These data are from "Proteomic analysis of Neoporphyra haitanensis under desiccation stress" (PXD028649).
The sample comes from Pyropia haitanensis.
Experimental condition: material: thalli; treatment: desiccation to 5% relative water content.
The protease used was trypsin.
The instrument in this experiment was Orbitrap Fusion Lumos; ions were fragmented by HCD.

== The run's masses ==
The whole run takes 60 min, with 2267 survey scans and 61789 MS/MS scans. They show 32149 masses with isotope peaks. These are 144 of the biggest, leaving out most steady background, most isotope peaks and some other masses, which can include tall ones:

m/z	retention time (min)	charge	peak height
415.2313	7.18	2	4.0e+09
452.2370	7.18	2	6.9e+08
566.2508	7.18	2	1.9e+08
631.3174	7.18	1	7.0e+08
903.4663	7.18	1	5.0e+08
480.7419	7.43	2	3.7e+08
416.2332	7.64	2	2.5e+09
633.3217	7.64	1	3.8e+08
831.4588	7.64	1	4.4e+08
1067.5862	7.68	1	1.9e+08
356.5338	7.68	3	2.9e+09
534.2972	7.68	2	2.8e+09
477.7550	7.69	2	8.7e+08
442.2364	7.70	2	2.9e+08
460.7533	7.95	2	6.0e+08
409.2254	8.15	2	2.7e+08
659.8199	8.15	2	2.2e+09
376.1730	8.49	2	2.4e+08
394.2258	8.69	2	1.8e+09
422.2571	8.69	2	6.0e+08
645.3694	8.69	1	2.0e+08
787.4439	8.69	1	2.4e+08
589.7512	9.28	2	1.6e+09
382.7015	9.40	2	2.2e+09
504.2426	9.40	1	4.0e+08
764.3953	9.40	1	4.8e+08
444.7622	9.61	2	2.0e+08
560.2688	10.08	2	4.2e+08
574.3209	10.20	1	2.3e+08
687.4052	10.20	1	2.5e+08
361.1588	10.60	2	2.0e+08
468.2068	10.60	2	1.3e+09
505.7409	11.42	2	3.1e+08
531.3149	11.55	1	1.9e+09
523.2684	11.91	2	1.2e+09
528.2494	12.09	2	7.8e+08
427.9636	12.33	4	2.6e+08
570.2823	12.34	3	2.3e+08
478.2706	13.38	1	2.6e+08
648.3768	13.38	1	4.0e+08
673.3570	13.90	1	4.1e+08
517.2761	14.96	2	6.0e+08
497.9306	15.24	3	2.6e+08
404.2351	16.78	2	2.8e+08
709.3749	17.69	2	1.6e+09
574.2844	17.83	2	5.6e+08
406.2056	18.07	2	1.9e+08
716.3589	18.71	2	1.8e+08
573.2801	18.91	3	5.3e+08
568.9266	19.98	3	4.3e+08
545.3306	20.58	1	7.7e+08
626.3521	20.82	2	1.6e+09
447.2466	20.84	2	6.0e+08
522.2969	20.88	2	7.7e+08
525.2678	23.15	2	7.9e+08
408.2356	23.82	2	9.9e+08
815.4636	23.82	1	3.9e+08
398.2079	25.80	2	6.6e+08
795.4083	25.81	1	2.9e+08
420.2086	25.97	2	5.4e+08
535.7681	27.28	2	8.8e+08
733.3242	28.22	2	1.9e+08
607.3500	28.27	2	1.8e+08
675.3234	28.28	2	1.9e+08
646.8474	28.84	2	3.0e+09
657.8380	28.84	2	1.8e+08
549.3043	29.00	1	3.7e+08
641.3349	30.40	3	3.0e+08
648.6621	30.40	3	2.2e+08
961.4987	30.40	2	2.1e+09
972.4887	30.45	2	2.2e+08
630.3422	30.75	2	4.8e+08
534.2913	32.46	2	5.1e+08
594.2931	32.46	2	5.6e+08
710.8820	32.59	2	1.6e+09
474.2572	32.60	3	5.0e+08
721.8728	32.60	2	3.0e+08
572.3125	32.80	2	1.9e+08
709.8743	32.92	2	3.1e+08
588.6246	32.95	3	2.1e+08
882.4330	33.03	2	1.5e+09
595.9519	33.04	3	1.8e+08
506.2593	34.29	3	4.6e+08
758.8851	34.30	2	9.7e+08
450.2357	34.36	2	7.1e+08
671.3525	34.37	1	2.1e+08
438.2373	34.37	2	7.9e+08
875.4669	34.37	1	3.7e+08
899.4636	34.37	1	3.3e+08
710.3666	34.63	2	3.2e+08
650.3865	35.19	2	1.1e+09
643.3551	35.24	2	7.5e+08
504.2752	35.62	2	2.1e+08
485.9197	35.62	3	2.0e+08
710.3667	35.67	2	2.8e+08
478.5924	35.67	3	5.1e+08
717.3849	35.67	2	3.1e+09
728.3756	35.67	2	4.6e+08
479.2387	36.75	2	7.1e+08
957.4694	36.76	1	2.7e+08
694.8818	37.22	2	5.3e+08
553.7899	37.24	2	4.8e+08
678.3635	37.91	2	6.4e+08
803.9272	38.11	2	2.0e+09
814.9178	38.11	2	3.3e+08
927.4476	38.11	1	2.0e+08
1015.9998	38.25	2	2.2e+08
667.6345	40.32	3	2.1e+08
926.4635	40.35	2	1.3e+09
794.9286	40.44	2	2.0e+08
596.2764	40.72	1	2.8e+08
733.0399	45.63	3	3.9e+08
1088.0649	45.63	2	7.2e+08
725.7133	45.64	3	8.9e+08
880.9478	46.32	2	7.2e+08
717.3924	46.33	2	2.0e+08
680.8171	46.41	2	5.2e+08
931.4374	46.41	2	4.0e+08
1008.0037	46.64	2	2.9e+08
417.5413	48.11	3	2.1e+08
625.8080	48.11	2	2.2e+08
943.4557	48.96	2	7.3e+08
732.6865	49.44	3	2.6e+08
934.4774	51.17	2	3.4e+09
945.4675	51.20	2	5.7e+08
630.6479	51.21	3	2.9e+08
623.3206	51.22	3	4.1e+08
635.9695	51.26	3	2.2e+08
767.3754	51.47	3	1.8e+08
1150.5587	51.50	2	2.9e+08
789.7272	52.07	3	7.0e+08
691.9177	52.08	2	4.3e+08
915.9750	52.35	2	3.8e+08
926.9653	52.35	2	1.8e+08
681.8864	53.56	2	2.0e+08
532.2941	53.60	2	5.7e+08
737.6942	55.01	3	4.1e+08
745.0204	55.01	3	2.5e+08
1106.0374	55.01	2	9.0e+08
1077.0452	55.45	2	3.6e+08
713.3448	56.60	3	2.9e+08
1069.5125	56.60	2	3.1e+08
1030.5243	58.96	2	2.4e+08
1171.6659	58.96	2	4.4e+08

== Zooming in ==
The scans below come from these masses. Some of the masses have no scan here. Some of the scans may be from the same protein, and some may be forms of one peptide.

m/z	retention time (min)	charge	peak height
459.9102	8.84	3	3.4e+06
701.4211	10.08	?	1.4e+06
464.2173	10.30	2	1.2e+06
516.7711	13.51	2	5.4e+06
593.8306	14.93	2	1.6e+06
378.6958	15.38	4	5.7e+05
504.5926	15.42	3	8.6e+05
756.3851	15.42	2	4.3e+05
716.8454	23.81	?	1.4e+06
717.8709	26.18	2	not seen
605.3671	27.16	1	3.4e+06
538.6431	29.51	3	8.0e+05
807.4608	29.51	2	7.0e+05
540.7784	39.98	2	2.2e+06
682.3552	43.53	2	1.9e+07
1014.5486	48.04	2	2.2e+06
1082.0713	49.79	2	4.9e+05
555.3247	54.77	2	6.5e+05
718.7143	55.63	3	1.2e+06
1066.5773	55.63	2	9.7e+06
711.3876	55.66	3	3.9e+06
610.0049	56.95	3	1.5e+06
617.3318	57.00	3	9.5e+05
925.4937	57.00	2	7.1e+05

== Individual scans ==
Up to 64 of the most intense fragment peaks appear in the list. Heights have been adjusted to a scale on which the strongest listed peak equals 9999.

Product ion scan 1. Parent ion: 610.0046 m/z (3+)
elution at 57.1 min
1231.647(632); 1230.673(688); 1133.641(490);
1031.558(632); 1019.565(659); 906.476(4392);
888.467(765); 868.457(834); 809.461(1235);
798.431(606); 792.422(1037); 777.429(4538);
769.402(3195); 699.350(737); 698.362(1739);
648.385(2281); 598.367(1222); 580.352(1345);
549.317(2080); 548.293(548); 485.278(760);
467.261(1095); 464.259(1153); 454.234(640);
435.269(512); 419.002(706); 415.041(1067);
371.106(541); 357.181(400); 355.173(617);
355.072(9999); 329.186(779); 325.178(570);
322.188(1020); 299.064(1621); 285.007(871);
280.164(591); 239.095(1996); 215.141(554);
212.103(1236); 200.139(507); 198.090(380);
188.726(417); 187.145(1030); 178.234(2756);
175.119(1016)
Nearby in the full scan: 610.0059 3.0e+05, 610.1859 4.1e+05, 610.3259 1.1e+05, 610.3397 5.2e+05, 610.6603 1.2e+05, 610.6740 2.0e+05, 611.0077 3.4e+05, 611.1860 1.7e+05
Annotation: 175.119 y1, 322.188 y2, 329.186 internal NTL, 357.181 internal NIE, 435.269 y3, 454.234 internal PNIE, 467.261 b5-H2O, 485.278 b5, 549.317 y4, 580.352 b6-H2O, 598.367 b6, 648.385 y5, 777.429 y6, 792.422 b8-NH3, 809.461 b8, 888.467 y7-H2O, 906.476 y7, 1019.565 y8, 1230.673 y10
Suggested sequence: IGVNTLPNIEEVNIFR [firm]
Protein: Uncharacterized protein (I4F81_001902, A0ACC3BMX3, Pyropia yezoensis)

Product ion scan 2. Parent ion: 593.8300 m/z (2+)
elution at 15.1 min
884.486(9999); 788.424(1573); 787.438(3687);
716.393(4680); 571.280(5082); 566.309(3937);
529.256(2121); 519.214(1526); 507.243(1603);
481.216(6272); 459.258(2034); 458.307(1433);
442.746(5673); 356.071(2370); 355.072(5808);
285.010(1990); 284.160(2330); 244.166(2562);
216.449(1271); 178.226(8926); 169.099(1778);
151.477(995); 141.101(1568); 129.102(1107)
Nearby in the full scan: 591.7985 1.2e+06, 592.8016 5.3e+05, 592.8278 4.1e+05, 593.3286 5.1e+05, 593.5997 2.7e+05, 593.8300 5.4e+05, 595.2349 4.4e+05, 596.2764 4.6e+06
Annotation: 129.102 y1-H2O, 244.166 y2, 284.160 b3-H2O, 442.746 y10²⁺, 459.258 y5, 716.393 y8, 787.438 y9, 884.486 y10
Suggested sequence: STLPAGTVSGAPK with an M+1 precursor [good]
Protein: Uncharacterized protein (I4F81_001130, A0ACC3BKN8, Pyropia yezoensis)

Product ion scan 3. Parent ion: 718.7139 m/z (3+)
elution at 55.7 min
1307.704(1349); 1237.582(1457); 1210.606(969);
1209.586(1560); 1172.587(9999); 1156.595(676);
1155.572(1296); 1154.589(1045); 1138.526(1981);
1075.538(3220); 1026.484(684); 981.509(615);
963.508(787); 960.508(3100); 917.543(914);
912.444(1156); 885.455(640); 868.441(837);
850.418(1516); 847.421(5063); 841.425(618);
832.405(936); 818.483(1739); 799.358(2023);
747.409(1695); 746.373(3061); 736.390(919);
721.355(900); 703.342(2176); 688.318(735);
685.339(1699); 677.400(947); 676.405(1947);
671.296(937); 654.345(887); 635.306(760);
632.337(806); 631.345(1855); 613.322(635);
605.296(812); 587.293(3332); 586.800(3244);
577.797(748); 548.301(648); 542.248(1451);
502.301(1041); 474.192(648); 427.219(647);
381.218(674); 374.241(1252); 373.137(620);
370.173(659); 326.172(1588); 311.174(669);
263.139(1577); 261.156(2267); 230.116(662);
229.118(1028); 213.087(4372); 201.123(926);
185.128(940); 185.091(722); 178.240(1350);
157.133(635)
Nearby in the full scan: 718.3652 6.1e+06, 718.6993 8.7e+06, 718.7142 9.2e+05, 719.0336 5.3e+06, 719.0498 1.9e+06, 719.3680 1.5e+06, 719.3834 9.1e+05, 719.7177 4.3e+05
Annotation: 157.133 a2, 185.128 b2, 381.218 y3, 654.345 y13²⁺, 676.405 y6, 818.483 y8, 847.421 b7, 885.455 y16²⁺, 917.543 y9, 1138.526 b10, 1209.586 a11, 1237.582 b11, 1307.704 y13
Suggested sequence: LAEAWLYPDGVVAAPVVAYK, carrying a sodium ion in place of a proton (+21.982 Da) at an undetermined site [tentative]
Protein: Uncharacterized protein (I4F81_004094, A0ACC3BU75, Pyropia yezoensis), if the peptide is right

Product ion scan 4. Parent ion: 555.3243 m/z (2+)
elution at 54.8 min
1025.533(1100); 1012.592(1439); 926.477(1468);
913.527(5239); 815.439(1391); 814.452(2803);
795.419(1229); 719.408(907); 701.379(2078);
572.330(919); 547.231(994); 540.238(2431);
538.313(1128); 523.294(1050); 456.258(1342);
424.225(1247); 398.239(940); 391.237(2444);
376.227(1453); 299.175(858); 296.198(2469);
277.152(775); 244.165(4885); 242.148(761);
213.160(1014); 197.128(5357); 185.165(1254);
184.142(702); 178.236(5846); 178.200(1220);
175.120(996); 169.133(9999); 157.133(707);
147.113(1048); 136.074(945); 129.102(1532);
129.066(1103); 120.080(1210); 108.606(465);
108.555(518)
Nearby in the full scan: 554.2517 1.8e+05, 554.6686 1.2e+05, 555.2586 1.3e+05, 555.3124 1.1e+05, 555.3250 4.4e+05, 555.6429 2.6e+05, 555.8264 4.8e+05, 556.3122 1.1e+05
Annotation: 120.080 immonium F, 129.102 y1-H2O, 136.074 immonium Y, 147.113 y1, 169.133 a2, 185.165 internal VL-CO, 197.128 b2, 213.160 internal VL, 244.165 y2, 296.198 b3, 376.227 internal VLY, 391.237 y3, 424.225 internal LYF, 523.294 internal VLYF, 701.379 y5, 719.408 b6, 814.452 y6, 913.527 y7, 1012.592 y8
Suggested sequence: PVVLYFFPK [firm]
Protein: Uncharacterized protein (I4F81_012605, A0ACC3CJ65, Pyropia yezoensis)

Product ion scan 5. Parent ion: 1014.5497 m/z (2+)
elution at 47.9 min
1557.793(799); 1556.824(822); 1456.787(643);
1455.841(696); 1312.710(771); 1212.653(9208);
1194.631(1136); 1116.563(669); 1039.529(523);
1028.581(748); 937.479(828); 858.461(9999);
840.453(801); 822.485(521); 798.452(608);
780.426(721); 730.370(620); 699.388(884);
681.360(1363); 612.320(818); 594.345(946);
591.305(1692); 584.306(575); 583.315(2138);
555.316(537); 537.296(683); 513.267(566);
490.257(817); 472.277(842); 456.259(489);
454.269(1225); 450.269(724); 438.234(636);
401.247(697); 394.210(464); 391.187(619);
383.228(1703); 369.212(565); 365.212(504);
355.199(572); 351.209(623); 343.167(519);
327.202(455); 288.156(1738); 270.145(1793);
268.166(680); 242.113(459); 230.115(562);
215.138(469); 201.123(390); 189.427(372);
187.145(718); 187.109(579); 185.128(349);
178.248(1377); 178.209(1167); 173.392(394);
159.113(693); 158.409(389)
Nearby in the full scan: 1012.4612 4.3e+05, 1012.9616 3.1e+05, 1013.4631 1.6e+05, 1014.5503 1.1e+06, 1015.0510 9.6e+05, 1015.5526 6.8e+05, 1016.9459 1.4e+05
Annotation: 159.113 a2, 185.128 internal LA, 187.109 b2, 201.123 internal VT, 230.115 internal ATG, 242.113 internal PSG, 268.166 internal GLP, 270.145 b3-H2O, 288.156 b3, 355.199 internal PSGL, 383.228 b4-H2O, 391.187 y3, 401.247 b4, 454.269 b5-H2O, 472.277 b5, 490.257 y4, 555.316 b6-H2O, 583.315 internal PGLTVD, 591.305 y5, 798.452 b9-H2O, 840.453 y8-H2O, 858.461 y8, 1028.581 y10, 1039.529 b12-H2O, 1194.631 y12-H2O, 1212.653 y12, 1556.824 y16
Suggested sequence: SVTLATGSVPSGLPGLTVDEK [firm]
Protein: Uncharacterized protein (I4F81_012605, A0ACC3CJ65, Pyropia yezoensis)

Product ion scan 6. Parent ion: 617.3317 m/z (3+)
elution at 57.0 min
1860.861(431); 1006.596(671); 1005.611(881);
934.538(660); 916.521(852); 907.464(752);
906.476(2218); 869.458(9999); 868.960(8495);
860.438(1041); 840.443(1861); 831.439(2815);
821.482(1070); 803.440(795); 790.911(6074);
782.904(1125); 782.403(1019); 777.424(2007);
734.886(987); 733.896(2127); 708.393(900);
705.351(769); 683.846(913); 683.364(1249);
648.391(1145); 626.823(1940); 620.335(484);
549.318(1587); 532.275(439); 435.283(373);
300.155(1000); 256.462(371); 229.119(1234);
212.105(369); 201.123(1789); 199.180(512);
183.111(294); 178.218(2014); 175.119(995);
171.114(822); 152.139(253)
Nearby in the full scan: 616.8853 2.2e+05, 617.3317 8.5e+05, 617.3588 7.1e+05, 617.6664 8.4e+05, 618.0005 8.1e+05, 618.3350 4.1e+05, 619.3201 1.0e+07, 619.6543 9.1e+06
Relative to scan 1, this peptide measures about 21.98 Da heavier. Recurring here: scan 1's y1, y4, y5 and y6.
Annotation: 171.114 b2, 175.119 y1, 201.123 internal EV-CO, 212.105 internal PN, 229.119 internal EV, 549.318 y4, 626.823 y10²⁺, 648.391 y5, 683.364 y11²⁺, 733.896 y12²⁺, 777.424 y6, 782.403 y13-NH3²⁺, 782.904 y13-NH3²⁺ 13C, 790.911 y13²⁺, 831.439 y14-H2O²⁺, 840.443 y14²⁺, 860.438 y15-NH3²⁺, 868.960 y15²⁺, 869.458 y15²⁺ 13C
Suggested sequence: IGVNTLPNIEEVNIFR + a sodium ion in place of a proton (+21.982 Da) (site open) [good]
Protein: Uncharacterized protein (I4F81_001902, A0ACC3BMX3, Pyropia yezoensis)

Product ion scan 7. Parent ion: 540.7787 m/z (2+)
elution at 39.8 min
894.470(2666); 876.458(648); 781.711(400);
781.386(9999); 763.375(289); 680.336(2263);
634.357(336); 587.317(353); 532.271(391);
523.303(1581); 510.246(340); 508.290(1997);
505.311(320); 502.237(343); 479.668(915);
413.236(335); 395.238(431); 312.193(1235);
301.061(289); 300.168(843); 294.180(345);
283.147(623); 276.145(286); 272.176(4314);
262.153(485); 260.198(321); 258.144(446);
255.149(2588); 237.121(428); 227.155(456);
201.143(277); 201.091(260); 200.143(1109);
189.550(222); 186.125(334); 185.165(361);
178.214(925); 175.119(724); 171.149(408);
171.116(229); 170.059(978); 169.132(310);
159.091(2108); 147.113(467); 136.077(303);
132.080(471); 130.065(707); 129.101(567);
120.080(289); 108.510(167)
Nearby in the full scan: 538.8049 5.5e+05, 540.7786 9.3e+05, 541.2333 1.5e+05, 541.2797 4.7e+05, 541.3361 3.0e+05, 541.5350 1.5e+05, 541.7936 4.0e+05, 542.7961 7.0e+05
Annotation: 120.080 immonium F, 159.091 immonium W, 175.119 y1, 262.153 y2, 272.176 a2, 300.168 b2, 508.290 y4, 532.271 parent-NH3²⁺, 680.336 y6, 763.375 y7-H2O, 781.386 y7, 876.458 y8-H2O, 894.470 y8
Suggested sequence: WLTGDFVSR [firm]
Protein: Uncharacterized protein (I4F81_005580, A0ACC3BZ38, Pyropia yezoensis)

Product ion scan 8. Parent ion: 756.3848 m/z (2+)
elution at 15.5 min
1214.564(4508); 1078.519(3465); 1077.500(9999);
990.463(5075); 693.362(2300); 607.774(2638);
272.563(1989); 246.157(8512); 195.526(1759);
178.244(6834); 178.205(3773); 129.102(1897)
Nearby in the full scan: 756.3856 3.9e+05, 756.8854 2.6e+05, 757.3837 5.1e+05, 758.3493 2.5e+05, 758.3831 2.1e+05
Annotation: 246.157 y2, 607.774 y10²⁺, 990.463 y8, 1077.500 y9, 1214.564 y10
Suggested sequence: ALLHSSHLYEDAR [good]
Protein: Uncharacterized protein (I4F81_012605, A0ACC3CJ65, Pyropia yezoensis)

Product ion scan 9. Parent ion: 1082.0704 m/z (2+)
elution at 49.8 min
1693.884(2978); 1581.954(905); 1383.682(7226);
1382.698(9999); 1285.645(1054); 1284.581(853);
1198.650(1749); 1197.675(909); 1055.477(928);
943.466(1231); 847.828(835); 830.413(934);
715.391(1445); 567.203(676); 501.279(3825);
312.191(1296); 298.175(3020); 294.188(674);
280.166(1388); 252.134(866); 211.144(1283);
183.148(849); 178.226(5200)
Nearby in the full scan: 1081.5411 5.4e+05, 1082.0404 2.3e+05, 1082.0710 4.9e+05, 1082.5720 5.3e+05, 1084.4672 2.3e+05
Annotation: 183.148 internal PL-CO, 211.144 internal PL, 252.134 b3-H2O, 312.191 internal TPL, 501.279 y5, 830.413 y8, 1285.645 y13, 1382.698 y14, 1693.884 y17
Suggested sequence: ATPLSPLTPGAVDLDVDAPASR [good]
Protein: Uncharacterized protein (I4F81_001130, A0ACC3BKN8, Pyropia yezoensis)

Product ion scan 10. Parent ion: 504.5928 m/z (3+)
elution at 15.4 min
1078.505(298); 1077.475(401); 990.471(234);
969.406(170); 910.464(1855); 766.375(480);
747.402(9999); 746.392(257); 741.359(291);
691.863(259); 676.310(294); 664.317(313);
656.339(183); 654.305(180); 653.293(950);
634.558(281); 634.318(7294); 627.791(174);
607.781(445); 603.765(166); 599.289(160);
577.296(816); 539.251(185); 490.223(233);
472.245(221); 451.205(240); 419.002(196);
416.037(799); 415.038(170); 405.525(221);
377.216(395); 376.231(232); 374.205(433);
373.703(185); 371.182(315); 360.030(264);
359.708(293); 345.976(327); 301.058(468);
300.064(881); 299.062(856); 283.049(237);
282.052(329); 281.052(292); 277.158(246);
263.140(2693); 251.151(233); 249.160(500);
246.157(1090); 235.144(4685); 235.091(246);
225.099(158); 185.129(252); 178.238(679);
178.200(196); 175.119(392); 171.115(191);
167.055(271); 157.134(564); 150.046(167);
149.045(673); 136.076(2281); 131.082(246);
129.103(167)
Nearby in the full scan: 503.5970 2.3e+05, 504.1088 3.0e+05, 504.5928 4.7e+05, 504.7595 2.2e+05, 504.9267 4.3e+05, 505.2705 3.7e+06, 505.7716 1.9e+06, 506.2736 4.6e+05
The same neutral mass as scan 8, in a different charge state and at about the same time. The peaks in common include that scan's y2, y8 and y10²⁺.
Annotation: 136.076 immonium Y, 157.134 a2, 175.119 y1, 185.129 b2, 246.157 y2, 373.703 b7²⁺, 405.525 y10³⁺, 490.223 y4, 539.251 y9²⁺, 607.781 y10²⁺, 653.293 y5, 664.317 y11²⁺, 746.392 b7, 766.375 y6, 990.471 y8, 1077.475 y9
Suggested sequence: ALLHSSHLYEDAR [firm]
Protein: Uncharacterized protein (I4F81_012605, A0ACC3CJ65, Pyropia yezoensis)
Probable co-eluting peptide: VYLGAETTR (2+, m/z 505.27): 263.140 b2, 377.216 y3, 577.296 y5, 634.318 y6, 747.402 y7, 910.464 y8

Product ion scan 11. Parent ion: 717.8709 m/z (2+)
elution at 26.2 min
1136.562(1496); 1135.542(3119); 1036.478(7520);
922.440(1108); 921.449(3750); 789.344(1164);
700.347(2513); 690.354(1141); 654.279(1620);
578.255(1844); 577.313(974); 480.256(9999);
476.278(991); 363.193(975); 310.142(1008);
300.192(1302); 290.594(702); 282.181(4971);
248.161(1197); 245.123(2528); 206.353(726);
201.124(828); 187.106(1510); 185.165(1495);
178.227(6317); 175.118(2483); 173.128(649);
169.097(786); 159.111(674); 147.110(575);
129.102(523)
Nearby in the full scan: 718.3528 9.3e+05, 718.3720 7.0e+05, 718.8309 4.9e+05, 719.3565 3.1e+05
Annotation: 129.102 y1-H2O, 147.110 y1, 159.111 a2, 169.097 b2-H2O, 173.128 internal SL-CO, 187.106 b2, 201.124 internal SL, 248.161 y2, 282.181 b3-H2O, 300.192 b3, 363.193 y3, 476.278 y4, 577.313 y5, 921.449 y9, 1036.478 y10, 1135.542 y11
Suggested sequence: VSLVDGGETTIDTK [firm]
Protein: Uncharacterized protein (I4F81_012605, A0ACC3CJ65, Pyropia yezoensis)

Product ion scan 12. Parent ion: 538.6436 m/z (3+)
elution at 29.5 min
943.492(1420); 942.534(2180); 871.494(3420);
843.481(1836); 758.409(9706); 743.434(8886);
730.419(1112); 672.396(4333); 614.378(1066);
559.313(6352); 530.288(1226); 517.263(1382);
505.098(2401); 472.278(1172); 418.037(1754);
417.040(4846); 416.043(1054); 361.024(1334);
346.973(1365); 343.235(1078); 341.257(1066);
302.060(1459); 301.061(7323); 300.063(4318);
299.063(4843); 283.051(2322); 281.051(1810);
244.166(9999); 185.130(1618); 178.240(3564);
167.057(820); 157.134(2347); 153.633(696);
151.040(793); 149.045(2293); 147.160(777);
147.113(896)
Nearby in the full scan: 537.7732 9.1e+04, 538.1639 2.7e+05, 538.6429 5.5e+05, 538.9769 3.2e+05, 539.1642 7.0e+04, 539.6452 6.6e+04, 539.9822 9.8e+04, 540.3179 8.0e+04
Annotation: 147.113 y1, 157.134 internal IA-CO, 185.130 internal IA, 244.166 y2, 341.257 b3, 343.235 y3, 472.278 y4, 559.313 y5, 672.396 y6, 730.419 a8, 743.434 y7, 758.409 b8, 871.494 b9, 942.534 b10
Suggested sequence: KVITSDGGIALSEVPK [firm]
Protein: Uncharacterized protein (I4F81_012605, A0ACC3CJ65, Pyropia yezoensis)

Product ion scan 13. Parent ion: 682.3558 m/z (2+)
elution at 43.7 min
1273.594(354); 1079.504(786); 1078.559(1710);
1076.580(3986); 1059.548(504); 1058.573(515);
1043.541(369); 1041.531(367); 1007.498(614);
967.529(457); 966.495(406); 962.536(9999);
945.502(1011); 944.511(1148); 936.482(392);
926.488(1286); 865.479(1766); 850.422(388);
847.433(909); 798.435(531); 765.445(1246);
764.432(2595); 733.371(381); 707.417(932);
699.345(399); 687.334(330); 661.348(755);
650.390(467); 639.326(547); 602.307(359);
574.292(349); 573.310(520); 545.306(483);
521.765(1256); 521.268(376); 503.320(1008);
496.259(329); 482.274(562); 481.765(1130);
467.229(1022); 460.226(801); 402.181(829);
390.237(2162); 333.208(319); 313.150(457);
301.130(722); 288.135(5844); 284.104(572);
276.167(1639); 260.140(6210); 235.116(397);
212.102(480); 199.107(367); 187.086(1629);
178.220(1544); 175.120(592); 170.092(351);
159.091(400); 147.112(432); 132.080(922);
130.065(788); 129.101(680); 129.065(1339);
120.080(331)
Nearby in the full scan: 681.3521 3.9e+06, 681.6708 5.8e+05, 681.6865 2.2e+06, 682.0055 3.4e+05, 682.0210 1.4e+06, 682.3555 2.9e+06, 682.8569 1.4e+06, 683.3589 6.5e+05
Annotation: 120.080 immonium F, 129.101 y1-H2O, 147.112 y1, 159.091 immonium W, 199.107 internal PT, 212.102 internal NP, 260.140 a2, 288.135 b2, 301.130 internal WN, 313.150 internal NPT, 333.208 y3, 390.237 y4, 402.181 b3, 481.765 y10²⁺, 503.320 y5, 650.390 y6, 707.417 y7, 764.432 y8, 865.479 y9, 944.511 y10-H2O, 945.502 y10-NH3, 962.536 y10, 1058.573 y11-H2O, 1059.548 y11-NH3, 1076.580 y11
Suggested sequence: TWNPTGGFIGSVK [firm]
Protein: Uncharacterized protein (I4F81_010778, A0ACC3CDN6, Pyropia yezoensis)

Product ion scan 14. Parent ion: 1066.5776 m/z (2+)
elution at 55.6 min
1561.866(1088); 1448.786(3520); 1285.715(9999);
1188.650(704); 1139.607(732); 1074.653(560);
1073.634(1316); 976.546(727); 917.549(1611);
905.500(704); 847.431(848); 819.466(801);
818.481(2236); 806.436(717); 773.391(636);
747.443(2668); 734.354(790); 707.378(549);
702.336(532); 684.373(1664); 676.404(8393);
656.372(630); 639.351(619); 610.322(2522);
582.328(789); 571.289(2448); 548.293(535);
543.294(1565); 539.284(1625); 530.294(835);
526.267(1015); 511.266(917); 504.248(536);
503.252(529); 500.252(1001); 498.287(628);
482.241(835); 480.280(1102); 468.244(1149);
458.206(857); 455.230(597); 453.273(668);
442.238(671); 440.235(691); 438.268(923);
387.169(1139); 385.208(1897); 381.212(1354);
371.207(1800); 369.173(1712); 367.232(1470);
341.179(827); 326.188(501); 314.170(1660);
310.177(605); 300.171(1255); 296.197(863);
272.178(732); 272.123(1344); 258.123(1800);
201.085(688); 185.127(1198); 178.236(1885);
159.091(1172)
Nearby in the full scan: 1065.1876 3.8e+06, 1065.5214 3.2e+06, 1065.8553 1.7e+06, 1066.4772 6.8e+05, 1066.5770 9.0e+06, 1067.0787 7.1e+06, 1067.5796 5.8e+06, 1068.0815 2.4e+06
Annotation: 159.091 immonium W, 185.127 b2, 201.085 internal AE, 258.123 internal AW, 272.123 internal AEA, 272.178 internal WL-CO, 296.197 internal PVV, 300.171 internal WL, 310.177 y2, 314.170 b3, 367.232 internal APVV, 371.207 internal AWL, 381.212 y3, 385.208 b4, 387.169 internal EAW, 458.206 internal AEAW, 468.244 internal PDGVV, 480.280 y4, 500.252 internal EAWL, 530.294 internal PVVAY, 539.284 internal PDGVVA, 543.294 a5, 571.289 b5, 656.372 a6, 676.404 y6, 684.373 b6, 747.443 y7, 818.481 y8, 847.431 b7, 917.549 y9, 1073.634 y11, 1188.650 y12, 1285.715 y13, 1448.786 y14, 1561.866 y15
Suggested sequence: LAEAWLYPDGVVAAPVVAYK [firm]
Protein: Uncharacterized protein (I4F81_004094, A0ACC3BU75, Pyropia yezoensis)

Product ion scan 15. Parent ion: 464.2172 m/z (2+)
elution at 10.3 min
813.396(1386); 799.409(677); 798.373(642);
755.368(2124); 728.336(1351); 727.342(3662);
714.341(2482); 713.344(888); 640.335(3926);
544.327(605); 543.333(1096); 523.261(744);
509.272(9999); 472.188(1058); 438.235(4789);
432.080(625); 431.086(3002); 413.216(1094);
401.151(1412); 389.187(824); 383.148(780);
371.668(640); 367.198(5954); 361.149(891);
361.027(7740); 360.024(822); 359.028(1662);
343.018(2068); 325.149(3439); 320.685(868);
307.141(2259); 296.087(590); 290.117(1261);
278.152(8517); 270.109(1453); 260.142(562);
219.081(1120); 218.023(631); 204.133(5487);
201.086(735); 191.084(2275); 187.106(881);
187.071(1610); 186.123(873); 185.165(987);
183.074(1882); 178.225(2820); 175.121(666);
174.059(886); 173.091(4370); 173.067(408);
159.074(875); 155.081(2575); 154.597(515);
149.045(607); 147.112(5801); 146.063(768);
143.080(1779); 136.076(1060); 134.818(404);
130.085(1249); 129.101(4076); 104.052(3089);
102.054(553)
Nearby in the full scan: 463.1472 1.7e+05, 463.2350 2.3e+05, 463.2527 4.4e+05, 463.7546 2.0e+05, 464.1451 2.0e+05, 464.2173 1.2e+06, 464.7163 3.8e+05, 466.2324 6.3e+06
Annotation: 102.054 a1, 104.052 immonium M, 129.101 y1-H2O, 130.085 y1-NH3, 136.076 immonium Y, 143.080 internal AA, 147.112 y1, 159.074 internal AS, 173.091 a2, 183.074 b2-H2O, 186.123 y2-H2O, 187.106 y2-NH3, 191.084 internal SM-CO, 201.086 b2, 204.133 y2, 219.081 internal SM, 270.109 b3-H2O, 290.117 internal ASM, 367.198 y3, 401.151 b4-H2O, 438.235 y4, 472.188 b5-H2O, 509.272 y5, 727.342 y7, 798.373 y8
Suggested sequence: EASMAAYGK [firm]
Protein: Uncharacterized protein (I4F81_012605, A0ACC3CJ65, Pyropia yezoensis)

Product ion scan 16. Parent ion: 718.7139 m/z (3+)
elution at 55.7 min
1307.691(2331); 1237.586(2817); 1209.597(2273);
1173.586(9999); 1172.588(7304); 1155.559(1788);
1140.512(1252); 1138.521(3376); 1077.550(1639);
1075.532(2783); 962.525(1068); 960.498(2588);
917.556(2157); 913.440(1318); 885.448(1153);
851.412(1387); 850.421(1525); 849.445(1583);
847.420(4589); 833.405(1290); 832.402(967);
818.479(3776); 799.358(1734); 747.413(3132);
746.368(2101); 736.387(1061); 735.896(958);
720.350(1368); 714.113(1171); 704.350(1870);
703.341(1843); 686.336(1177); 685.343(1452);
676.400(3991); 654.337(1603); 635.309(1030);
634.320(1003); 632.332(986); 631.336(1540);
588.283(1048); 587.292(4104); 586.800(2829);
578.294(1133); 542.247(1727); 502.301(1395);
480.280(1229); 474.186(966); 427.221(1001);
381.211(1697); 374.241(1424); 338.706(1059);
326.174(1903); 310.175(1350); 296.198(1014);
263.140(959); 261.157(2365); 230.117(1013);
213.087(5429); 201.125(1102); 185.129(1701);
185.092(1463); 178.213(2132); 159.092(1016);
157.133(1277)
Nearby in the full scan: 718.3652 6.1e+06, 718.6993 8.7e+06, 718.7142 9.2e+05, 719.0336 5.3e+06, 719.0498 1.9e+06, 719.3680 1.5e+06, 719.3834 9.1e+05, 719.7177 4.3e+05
Compared with scan 14, the neutral mass is about 21.98 Da heavier. Recurring here: that scan's b2, b7, y2, y3, y4, y6, y8 and y9. Shifted by that mass: that scan's y13 to 1307.691.
Annotation: 157.133 a2, 159.092 immonium W, 185.129 b2, 296.198 internal PVV, 310.175 y2, 338.706 y6²⁺, 381.211 y3, 480.280 y4, 676.400 y6, 735.896 y14²⁺, 818.479 y8, 847.420 b7, 917.556 y9, 1138.521 b10, 1209.597 a11, 1237.586 b11, 1307.691 y13
Suggested sequence: LAEAWLYPDGVVAAPVVAYK and a sodium ion in place of a proton (+21.982 Da), position not fixed by the fragments [good]
Protein: Uncharacterized protein (I4F81_004094, A0ACC3BU75, Pyropia yezoensis)

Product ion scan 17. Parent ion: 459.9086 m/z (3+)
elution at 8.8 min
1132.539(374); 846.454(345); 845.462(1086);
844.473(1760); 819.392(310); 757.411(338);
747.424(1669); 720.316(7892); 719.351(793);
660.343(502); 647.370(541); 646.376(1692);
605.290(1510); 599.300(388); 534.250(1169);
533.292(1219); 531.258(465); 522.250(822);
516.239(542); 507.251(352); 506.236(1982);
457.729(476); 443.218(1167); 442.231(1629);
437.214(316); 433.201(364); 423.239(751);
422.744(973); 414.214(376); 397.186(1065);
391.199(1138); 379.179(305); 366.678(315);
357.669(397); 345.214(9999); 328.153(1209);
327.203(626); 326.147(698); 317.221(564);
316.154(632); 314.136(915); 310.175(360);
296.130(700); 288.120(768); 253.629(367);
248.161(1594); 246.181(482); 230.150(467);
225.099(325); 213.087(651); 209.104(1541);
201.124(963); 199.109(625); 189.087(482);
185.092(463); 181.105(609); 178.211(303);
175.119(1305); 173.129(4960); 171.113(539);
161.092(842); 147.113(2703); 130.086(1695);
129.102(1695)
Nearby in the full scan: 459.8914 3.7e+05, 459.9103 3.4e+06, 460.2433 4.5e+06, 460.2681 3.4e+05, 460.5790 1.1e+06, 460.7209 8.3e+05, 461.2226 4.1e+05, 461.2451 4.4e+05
Annotation: 129.102 y1-H2O, 130.086 y1-NH3, 147.113 y1, 161.092 a2, 189.087 b2, 246.181 y2, 288.120 internal SEA, 316.154 b6²⁺, 317.221 y3, 326.147 b3, 357.669 b7-H2O²⁺, 366.678 b7²⁺, 379.179 b4-H2O, 397.186 b4, 414.214 b8-H2O²⁺, 422.744 y8²⁺, 443.218 internal HAHP, 457.729 b9-H2O²⁺, 516.239 b5-H2O, 522.250 b10-H2O²⁺, 531.258 b10²⁺, 533.292 y5, 534.250 b5, 646.376 y6, 747.424 y7, 844.473 y8, 1132.539 b11
Suggested sequence: TSHAHPTLSEAVK [firm]
Protein: Uncharacterized protein (I4F81_012605, A0ACC3CJ65, Pyropia yezoensis)

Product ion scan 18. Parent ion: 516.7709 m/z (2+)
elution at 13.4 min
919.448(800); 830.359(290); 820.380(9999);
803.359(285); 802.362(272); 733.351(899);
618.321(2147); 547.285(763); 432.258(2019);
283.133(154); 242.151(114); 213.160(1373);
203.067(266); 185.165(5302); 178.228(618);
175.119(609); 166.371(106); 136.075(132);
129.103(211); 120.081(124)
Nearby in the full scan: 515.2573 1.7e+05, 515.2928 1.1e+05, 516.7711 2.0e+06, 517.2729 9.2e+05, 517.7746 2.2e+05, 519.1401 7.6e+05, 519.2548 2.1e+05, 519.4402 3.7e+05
Annotation: 175.119 y1, 185.165 a2, 203.067 internal SD, 213.160 b2, 432.258 y4, 547.285 y5, 618.321 y6, 733.351 y7, 803.359 y8-NH3, 820.380 y8, 919.448 y9
Suggested sequence: LVSDADGSLR [firm]
Protein: Uncharacterized protein (I4F81_012605, A0ACC3CJ65, Pyropia yezoensis)

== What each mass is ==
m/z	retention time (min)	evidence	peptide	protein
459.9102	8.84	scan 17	TSHAHPTLSEAVK	Uncharacterized protein (A0ACC3CJ65)
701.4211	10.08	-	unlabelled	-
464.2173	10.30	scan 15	EASMAAYGK	Uncharacterized protein (A0ACC3CJ65)
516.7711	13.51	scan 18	LVSDADGSLR	Uncharacterized protein (A0ACC3CJ65)
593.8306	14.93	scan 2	STLPAGTVSGAPK with an M+1 precursor	Uncharacterized protein (A0ACC3BKN8)
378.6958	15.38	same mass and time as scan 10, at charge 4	ALLHSSHLYEDAR	Uncharacterized protein (A0ACC3CJ65)
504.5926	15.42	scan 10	ALLHSSHLYEDAR	Uncharacterized protein (A0ACC3CJ65)
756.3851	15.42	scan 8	ALLHSSHLYEDAR	Uncharacterized protein (A0ACC3CJ65)
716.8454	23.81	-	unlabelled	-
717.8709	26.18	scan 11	VSLVDGGETTIDTK	Uncharacterized protein (A0ACC3CJ65)
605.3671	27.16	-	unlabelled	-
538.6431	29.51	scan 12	KVITSDGGIALSEVPK	Uncharacterized protein (A0ACC3CJ65)
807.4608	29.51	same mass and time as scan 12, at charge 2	KVITSDGGIALSEVPK	Uncharacterized protein (A0ACC3CJ65)
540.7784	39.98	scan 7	WLTGDFVSR	Uncharacterized protein (A0ACC3BZ38)
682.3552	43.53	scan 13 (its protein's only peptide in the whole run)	TWNPTGGFIGSVK	Uncharacterized protein (A0ACC3CDN6) (rests on one peptide)
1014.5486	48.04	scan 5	SVTLATGSVPSGLPGLTVDEK	Uncharacterized protein (A0ACC3CJ65)
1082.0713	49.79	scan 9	ATPLSPLTPGAVDLDVDAPASR	Uncharacterized protein (A0ACC3BKN8)
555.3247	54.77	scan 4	PVVLYFFPK	Uncharacterized protein (A0ACC3CJ65)
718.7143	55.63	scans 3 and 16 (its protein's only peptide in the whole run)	LAEAWLYPDGVVAAPVVAYK, carrying a sodium ion in place of a proton (+21.982 Da) at an undetermined site	Uncharacterized protein (A0ACC3BU75) (rests on one peptide)
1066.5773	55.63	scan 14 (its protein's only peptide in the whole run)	LAEAWLYPDGVVAAPVVAYK	Uncharacterized protein (A0ACC3BU75) (rests on one peptide)
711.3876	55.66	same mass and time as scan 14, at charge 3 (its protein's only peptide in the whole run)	LAEAWLYPDGVVAAPVVAYK	Uncharacterized protein (A0ACC3BU75) (rests on one peptide)
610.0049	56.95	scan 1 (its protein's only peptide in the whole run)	IGVNTLPNIEEVNIFR	Uncharacterized protein (A0ACC3BMX3) (rests on one peptide)
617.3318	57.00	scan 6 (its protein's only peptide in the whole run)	IGVNTLPNIEEVNIFR with a sodium ion in place of a proton (+21.982 Da); the site is not settled	Uncharacterized protein (A0ACC3BMX3) (rests on one peptide)
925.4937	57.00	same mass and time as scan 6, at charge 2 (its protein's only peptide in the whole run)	IGVNTLPNIEEVNIFR and a sodium ion in place of a proton (+21.982 Da), position not fixed by the fragments	Uncharacterized protein (A0ACC3BMX3) (rests on one peptide)

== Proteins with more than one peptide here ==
- Scans 2 and 9: 2 peptides of Uncharacterized protein (I4F81_001130, A0ACC3BKN8, Pyropia yezoensis). These scans cover residues 222-243 and 422-434 of its 532 residues.
- Scans 4, 5, 8, 10, 11, 12, 15, 17 and 18: 8 peptides of Uncharacterized protein (I4F81_012605, A0ACC3CJ65, Pyropia yezoensis). These scans cover residues 99-107, 156-165, 396-408, 474-524 and 796-817 of its 821 residues.